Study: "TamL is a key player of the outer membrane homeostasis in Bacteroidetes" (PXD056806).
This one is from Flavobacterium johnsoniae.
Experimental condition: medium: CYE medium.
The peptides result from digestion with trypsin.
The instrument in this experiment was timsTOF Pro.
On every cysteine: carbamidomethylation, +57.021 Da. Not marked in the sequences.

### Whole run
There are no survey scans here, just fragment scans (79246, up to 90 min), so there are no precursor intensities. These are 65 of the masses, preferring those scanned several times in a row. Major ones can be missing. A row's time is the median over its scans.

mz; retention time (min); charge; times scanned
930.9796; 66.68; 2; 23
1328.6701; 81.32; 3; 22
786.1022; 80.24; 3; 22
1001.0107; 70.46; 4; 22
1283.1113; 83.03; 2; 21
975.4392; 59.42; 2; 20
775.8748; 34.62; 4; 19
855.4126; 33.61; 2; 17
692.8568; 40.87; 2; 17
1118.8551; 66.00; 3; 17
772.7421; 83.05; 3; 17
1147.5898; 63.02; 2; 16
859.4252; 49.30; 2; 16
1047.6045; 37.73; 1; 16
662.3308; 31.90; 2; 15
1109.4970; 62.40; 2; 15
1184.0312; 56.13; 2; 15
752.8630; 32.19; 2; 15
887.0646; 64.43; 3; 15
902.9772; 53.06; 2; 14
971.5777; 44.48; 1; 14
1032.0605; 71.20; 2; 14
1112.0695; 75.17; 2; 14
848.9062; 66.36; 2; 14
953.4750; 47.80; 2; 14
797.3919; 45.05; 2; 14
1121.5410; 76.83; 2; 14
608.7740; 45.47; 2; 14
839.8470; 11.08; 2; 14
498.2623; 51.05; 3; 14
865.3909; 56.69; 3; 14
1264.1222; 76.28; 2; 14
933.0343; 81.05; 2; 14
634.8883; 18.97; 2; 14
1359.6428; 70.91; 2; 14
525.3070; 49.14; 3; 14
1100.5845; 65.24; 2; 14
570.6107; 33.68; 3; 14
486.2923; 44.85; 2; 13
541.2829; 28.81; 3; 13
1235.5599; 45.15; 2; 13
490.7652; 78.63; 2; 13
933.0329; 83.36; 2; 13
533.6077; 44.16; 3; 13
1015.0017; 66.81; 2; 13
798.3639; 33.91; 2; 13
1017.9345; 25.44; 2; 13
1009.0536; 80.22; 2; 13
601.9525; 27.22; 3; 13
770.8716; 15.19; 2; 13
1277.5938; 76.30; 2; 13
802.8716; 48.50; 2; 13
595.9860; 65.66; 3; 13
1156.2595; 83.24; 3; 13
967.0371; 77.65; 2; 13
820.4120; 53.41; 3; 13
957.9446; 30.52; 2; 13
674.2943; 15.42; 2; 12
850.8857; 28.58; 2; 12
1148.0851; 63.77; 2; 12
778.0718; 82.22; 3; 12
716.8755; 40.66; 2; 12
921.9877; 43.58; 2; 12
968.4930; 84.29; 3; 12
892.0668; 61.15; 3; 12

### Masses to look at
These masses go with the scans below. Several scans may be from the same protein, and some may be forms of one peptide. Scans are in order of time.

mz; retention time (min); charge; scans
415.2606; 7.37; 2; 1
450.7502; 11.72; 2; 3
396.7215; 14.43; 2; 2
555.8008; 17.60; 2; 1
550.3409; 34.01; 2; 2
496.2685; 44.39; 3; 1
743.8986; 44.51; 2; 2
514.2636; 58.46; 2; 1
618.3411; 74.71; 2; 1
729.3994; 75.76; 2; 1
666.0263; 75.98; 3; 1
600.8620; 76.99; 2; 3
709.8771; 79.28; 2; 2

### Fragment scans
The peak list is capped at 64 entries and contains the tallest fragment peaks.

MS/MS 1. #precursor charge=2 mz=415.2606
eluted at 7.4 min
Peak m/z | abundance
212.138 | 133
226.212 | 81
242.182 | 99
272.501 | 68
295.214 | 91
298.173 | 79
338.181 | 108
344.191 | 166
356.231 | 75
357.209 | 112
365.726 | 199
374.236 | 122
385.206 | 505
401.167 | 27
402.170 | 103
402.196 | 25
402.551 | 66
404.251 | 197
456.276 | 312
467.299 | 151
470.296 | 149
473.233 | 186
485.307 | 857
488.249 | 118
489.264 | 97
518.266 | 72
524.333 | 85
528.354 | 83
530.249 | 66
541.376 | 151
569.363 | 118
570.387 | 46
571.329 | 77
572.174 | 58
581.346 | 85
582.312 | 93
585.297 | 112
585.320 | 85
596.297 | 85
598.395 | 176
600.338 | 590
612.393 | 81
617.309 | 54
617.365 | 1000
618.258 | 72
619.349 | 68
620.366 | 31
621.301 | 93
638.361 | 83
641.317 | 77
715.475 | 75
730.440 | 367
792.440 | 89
Interpreted peaks:
m/z 374.236: y3 +LKN
m/z 489.264: y4 +D
m/z 617.365: y5 +K
m/z 730.440: y6 +I
m/z 365.726: y6^2+
m/z 456.276: b4
m/z 569.363: b5 +L
m/z 357.209: y3-NH3
m/z 600.338: y5-NH3
m/z 470.296: int. IKDL
m/z 485.307: int. KDLK
Suggested sequence: VIKDLKN
Match probability: 0.98
Source protein: Aspartate kinase (SAMN05444388_101735, A0A1M5H7T5)

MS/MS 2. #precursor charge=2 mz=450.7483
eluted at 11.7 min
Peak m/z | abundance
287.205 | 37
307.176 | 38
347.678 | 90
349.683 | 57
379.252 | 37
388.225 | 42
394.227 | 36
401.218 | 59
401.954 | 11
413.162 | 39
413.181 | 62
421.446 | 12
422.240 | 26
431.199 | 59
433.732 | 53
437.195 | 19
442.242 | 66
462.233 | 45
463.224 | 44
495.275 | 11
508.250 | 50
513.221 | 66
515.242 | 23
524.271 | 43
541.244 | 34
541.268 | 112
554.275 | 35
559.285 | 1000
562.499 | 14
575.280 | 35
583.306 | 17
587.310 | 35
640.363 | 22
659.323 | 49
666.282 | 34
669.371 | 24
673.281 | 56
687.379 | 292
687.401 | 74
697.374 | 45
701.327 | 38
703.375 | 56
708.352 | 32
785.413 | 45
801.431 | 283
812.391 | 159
Interpreted peaks:
m/z 462.233: y3 +WEK
m/z 559.285: y4 +P
m/z 687.379: y5 +K
m/z 801.431: y6 +N
m/z 401.218: y6^2+
m/z 541.268: y4-H2O
m/z 669.371: y5-H2O
m/z 422.240: b4-NH3
m/z 442.242: precursor-NH3^2+
m/z 413.181: int. PWE
Suggested sequence: VNKPWEK
Match probability: 0.95
Source protein: beta-N-acetylhexosaminidase (Fjoh_4819, A5FAE4)

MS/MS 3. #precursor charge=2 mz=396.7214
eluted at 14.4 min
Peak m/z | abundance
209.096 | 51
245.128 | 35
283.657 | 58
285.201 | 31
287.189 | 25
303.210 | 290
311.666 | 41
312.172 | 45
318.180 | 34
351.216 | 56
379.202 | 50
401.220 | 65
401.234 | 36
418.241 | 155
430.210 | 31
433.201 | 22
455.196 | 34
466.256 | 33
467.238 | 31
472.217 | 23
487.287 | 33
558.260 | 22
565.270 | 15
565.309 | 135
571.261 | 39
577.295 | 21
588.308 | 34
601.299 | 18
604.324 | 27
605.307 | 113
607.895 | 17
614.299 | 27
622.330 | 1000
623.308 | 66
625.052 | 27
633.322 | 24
Interpreted peaks:
m/z 303.210: y2 +KR
m/z 418.241: y3 +D
m/z 565.309: y4 +F
m/z 622.330: y5 +G
m/z 311.666: y5^2+
m/z 285.201: y2-H2O
m/z 604.324: y5-H2O
m/z 605.307: y5-NH3
m/z 472.217: b5-H2O
m/z 601.299: b6-NH3
m/z 318.180: int. LGF
Suggested sequence: GLGFDKR
Match probability: 0.98
Source protein: beta-N-acetylhexosaminidase (Fjoh_4819, A5FAE4)

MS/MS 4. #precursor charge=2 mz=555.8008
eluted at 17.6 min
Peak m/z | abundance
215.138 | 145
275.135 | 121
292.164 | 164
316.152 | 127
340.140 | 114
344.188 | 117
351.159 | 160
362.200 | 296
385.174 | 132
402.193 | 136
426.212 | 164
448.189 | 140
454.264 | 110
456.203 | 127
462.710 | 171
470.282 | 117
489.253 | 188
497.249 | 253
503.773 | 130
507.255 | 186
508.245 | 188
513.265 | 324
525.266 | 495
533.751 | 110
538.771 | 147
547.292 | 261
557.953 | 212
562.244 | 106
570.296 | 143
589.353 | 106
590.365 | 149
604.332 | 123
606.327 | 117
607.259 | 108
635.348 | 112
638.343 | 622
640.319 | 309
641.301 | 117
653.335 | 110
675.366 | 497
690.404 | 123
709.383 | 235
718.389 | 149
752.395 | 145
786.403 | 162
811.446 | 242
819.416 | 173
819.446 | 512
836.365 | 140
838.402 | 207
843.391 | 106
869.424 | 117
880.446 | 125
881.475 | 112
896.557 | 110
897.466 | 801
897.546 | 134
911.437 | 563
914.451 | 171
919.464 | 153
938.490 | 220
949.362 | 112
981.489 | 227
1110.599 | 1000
Interpreted peaks:
m/z 589.353: y5
m/z 718.389: y6 +E
m/z 819.446: y7 +T
m/z 292.164: b2 +KY
m/z 635.348: b5 +TEI
m/z 275.135: b2-NH3
m/z 547.292: precursor-NH3^2+
m/z 1110.599: precursor
Suggested sequence: KYTEITEVK
Match probability: 0.90
Source protein: beta-N-acetylhexosaminidase (Fjoh_4819, A5FAE4)

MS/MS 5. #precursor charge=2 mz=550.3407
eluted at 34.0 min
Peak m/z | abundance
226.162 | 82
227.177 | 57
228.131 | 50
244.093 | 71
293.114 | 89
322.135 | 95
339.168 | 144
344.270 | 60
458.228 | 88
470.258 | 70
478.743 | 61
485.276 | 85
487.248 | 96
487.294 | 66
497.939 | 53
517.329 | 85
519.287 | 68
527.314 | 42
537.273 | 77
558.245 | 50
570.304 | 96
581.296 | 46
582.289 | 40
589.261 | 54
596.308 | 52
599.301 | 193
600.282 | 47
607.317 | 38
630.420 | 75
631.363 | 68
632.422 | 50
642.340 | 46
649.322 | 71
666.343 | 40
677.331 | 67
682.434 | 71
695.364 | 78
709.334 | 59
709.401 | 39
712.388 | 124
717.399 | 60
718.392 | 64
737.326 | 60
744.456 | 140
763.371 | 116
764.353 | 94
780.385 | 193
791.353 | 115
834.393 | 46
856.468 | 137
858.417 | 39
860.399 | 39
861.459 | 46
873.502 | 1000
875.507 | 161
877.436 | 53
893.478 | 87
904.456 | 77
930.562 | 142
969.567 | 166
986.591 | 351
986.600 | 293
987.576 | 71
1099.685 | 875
Interpreted peaks:
m/z 517.329: y4
m/z 630.420: y5 +L
m/z 744.456: y6 +N
m/z 873.502: y7 +E
m/z 986.591: y8 +I
m/z 227.177: b2 +II
m/z 470.258: b4 +EN
m/z 712.388: b6 +LE
m/z 856.468: y7-NH3
m/z 969.567: y8-NH3
m/z 485.276: y8-NH3^2+
m/z 695.364: b6-NH3
Suggested sequence: IIENLELKK
Match probability: 0.99
Source protein: ATP-binding protein (Fjoh_3012, A5FFI7)

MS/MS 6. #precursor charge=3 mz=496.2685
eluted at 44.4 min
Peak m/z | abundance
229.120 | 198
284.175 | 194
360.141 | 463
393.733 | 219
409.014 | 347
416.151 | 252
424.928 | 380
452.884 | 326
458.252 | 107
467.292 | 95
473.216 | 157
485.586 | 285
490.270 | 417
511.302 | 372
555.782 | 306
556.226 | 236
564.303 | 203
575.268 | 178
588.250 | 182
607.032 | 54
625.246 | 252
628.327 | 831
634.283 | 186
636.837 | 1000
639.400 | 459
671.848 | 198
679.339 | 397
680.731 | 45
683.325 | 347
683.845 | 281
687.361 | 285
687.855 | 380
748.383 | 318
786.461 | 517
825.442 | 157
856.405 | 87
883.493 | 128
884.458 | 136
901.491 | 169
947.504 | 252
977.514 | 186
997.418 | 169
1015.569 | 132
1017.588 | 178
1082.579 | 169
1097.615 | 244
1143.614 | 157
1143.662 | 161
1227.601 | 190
Interpreted peaks:
m/z 284.175: y2 +HK
m/z 511.302: y4 +LN
m/z 639.400: y5 +K
m/z 786.461: y6 +F
m/z 393.733: y6^2+
m/z 901.491: y7 +D
m/z 1143.614: y9 +EL
m/z 636.837: y10^2+ +E
m/z 687.361: y11^2+ +T
m/z 473.216: b4
m/z 883.493: y7-H2O
m/z 884.458: y7-NH3
m/z 628.327: y10-NH3^2+
m/z 683.325: b6-H2O
m/z 490.270: precursor-H2O^3+
m/z 229.120: int. LD
m/z 360.141: int. TEE
Suggested sequence: LTEELDFKLNHK
Match probability: 0.99
Source protein: Aspartate kinase (SAMN05444388_101735, A0A1M5H7T5)

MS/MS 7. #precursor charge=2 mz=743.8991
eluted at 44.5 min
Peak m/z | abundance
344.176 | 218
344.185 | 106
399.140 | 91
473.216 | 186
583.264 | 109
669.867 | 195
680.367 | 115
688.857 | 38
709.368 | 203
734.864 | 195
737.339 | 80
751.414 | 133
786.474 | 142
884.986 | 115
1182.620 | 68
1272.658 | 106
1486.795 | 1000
Interpreted peaks:
m/z 786.474: y6
m/z 1272.658: y10
m/z 344.185: b3 +LTE
m/z 473.216: b4 +E
m/z 1486.795: precursor
Suggested sequence: LTEELDFKLNHK
Match probability: 0.90
Source protein: Aspartate kinase (SAMN05444388_101735, A0A1M5H7T5)

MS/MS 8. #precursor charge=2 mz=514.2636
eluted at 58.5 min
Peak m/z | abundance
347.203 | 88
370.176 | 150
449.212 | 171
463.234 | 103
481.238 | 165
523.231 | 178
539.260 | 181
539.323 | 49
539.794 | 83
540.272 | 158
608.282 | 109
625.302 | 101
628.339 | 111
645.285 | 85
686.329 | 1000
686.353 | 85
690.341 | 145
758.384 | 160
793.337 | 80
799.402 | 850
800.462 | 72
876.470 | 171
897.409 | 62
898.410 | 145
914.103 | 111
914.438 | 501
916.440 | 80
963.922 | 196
Interpreted peaks:
m/z 539.260: y4
m/z 686.329: y5 +F
m/z 799.402: y6 +I
m/z 914.438: y7 +D
m/z 690.341: b6
m/z 897.409: y7-NH3
m/z 449.212: y7-NH3^2+
Suggested sequence: LDIFNSYR
Match probability: 0.99
Source protein: ATP-binding protein (Fjoh_3012, A5FFI7)

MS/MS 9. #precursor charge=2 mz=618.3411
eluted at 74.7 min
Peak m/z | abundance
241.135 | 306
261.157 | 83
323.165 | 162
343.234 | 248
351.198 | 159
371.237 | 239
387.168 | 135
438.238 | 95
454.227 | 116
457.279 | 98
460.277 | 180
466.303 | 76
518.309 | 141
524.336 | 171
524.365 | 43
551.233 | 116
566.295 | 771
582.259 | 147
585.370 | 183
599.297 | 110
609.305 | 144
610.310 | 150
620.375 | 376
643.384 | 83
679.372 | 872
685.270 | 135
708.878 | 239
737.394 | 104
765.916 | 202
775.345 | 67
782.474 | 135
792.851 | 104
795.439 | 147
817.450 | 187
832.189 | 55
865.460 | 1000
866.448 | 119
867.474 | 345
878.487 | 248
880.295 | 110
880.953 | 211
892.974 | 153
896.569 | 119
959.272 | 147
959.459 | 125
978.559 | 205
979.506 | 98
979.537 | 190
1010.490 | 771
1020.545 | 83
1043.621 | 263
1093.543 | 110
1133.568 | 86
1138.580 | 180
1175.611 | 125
Interpreted peaks:
m/z 566.295: y5
m/z 679.372: y6 +I
m/z 865.460: y7 +W
m/z 978.559: y8 +I
m/z 817.450: b7
Suggested sequence: ASVIWIFSGQK
Match probability: 0.99
Source protein: ATP-binding protein (Fjoh_3012, A5FFI7)

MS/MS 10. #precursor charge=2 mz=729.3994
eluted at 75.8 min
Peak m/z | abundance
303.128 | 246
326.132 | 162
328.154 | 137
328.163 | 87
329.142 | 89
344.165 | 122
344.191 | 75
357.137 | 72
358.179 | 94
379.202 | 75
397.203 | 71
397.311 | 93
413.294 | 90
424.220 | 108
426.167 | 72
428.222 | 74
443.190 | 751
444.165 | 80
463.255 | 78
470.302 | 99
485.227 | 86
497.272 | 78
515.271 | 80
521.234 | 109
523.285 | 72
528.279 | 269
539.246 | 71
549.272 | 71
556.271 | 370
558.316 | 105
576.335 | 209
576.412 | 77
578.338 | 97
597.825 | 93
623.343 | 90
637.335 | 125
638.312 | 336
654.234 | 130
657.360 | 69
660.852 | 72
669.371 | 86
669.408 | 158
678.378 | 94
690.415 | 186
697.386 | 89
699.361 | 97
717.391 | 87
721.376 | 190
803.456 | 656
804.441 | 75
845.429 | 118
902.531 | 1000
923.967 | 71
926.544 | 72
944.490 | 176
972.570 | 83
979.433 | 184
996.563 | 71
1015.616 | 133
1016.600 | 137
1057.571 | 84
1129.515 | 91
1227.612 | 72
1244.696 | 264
Interpreted peaks:
m/z 463.255: y4
m/z 576.335: y5 +L
m/z 803.456: y7 +NL
m/z 902.531: y8 +V
m/z 1015.616: y9 +I
m/z 1244.696: y11 +ND
m/z 328.163: b3 +NVN
m/z 443.190: b4 +D
m/z 556.271: b5 +I
m/z 344.191: y3-H2O
m/z 558.316: y5-H2O
m/z 426.167: b4-NH3
m/z 539.246: b5-NH3
m/z 637.335: b6-H2O
m/z 638.312: b6-NH3
m/z 528.279: a5
Suggested sequence: NVNDIVNLLTQSK
Match probability: 0.99
Source protein: ATP-binding protein (Fjoh_3012, A5FFI7)

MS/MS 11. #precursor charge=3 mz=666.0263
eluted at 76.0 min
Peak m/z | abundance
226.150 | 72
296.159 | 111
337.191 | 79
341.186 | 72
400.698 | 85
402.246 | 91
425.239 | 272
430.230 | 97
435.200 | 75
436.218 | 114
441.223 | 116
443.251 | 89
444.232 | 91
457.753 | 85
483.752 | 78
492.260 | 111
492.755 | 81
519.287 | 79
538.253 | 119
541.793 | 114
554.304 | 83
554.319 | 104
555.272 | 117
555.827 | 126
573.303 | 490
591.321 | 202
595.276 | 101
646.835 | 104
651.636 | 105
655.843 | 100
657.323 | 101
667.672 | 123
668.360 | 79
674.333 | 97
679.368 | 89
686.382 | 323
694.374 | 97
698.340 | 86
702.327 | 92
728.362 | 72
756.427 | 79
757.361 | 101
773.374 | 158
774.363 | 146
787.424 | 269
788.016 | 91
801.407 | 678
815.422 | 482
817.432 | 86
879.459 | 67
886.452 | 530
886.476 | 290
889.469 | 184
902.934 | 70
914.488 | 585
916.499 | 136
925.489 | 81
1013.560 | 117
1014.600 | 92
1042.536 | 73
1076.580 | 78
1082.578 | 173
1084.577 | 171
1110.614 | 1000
Interpreted peaks:
m/z 573.303: y5
m/z 686.382: y6 +I
m/z 801.407: y7 +D
m/z 914.488: y8 +L
m/z 457.753: y8^2+
m/z 1013.560: y9 +V
m/z 1110.614: y10 +P
m/z 591.321: y11^2+ +A
m/z 554.304: b5
m/z 668.360: b6 +N
m/z 815.422: b7 +F
m/z 886.452: b8 +A
m/z 492.260: b9^2+ +P
m/z 1082.578: b10 +V
m/z 541.793: b10^2+
m/z 655.843: b12^2+ +LD
m/z 925.489: b17^2+
m/z 341.186: y3-NH3
m/z 483.752: b9-NH3^2+
m/z 646.835: b12-H2O^2+
m/z 787.424: a7
m/z 425.239: int. PVLD
m/z 441.223: int. GVHF
Suggested sequence: IGVHFNFAPVLDINTNPK
Match probability: 0.99
Source protein: beta-N-acetylhexosaminidase (Fjoh_4819, A5FAE4)

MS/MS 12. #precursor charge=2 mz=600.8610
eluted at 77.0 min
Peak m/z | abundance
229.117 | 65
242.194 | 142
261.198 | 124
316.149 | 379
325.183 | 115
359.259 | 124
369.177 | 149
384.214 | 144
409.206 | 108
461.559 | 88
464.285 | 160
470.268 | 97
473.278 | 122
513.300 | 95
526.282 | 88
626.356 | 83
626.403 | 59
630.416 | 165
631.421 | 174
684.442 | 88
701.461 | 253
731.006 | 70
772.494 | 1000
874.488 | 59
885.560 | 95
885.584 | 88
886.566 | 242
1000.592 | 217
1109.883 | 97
Interpreted peaks:
m/z 359.259: y3 +VLK
m/z 630.416: y6 +VTA
m/z 701.461: y7 +A
m/z 772.494: y8 +A
m/z 885.584: y9 +L
m/z 1000.592: y10 +D
m/z 316.149: b3 +SID
m/z 684.442: y7-NH3
m/z 229.117: int. ID
Suggested sequence: SIDLAAVTAVLK
Match probability: 0.99
Source protein: ATP-binding protein (Fjoh_3012, A5FFI7)

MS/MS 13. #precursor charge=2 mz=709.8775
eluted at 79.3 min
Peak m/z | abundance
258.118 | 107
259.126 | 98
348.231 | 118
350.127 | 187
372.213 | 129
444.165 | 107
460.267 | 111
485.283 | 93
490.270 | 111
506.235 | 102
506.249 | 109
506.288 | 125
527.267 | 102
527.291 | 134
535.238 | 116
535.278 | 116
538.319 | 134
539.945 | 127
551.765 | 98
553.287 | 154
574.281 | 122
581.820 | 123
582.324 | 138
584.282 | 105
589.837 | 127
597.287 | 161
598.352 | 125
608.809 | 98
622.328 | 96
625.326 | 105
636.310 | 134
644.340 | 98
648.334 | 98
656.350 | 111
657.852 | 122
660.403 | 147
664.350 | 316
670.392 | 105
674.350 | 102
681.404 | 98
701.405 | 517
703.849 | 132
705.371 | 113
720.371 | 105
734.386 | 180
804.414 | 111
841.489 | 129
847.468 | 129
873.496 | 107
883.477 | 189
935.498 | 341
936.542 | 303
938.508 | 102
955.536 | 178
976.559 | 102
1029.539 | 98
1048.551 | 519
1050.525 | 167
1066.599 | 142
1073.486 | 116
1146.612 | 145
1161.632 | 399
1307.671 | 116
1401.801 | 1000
Interpreted peaks:
m/z 734.386: y7
m/z 847.468: y8 +L
m/z 1048.551: y10 +NS
m/z 1161.632: y11 +L
m/z 674.350: y12^2+ +W
Suggested sequence: AWLNSLAQSLMGK
Match probability: 0.90
Source protein: ATP-binding protein (Fjoh_3012, A5FFI7)

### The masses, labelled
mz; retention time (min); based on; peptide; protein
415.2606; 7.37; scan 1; VIKDLKN; Aspartate kinase (A0A1M5H7T5)
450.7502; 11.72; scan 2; VNKPWEK; beta-N-acetylhexosaminidase (A5FAE4)
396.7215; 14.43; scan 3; GLGFDKR; beta-N-acetylhexosaminidase (A5FAE4)
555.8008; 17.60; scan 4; KYTEITEVK; beta-N-acetylhexosaminidase (A5FAE4)
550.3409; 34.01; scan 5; IIENLELKK; ATP-binding protein (A5FFI7)
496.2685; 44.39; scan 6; LTEELDFKLNHK; Aspartate kinase (A0A1M5H7T5)
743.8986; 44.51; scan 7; LTEELDFKLNHK; Aspartate kinase (A0A1M5H7T5)
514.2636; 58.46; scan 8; LDIFNSYR; ATP-binding protein (A5FFI7)
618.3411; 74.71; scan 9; ASVIWIFSGQK; ATP-binding protein (A5FFI7)
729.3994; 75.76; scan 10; NVNDIVNLLTQSK; ATP-binding protein (A5FFI7)
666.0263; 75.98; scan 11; IGVHFNFAPVLDINTNPK; beta-N-acetylhexosaminidase (A5FAE4)
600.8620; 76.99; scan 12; SIDLAAVTAVLK; ATP-binding protein (A5FFI7)
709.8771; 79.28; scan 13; AWLNSLAQSLMGK; ATP-binding protein (A5FFI7)

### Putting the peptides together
- Scans 1, 6 and 7: 2 peptides of Aspartate kinase (SAMN05444388_101735, A0A1M5H7T5). These scans cover residues 60-71 and 212-218 of its 218 residues.
- Scans 2, 3, 4 and 11: 4 peptides of beta-N-acetylhexosaminidase (Fjoh_4819, A5FAE4). These scans cover residues 184-201, 466-474, 498-504 and 918-924 of its 997 residues.
- Scans 5, 8, 9, 10, 12 and 13: 6 peptides of ATP-binding protein (Fjoh_3012, A5FFI7). These scans cover residues 237-249, 403-411, 584-594, 791-798, 960-972 and 1057-1068 of its 1071 residues.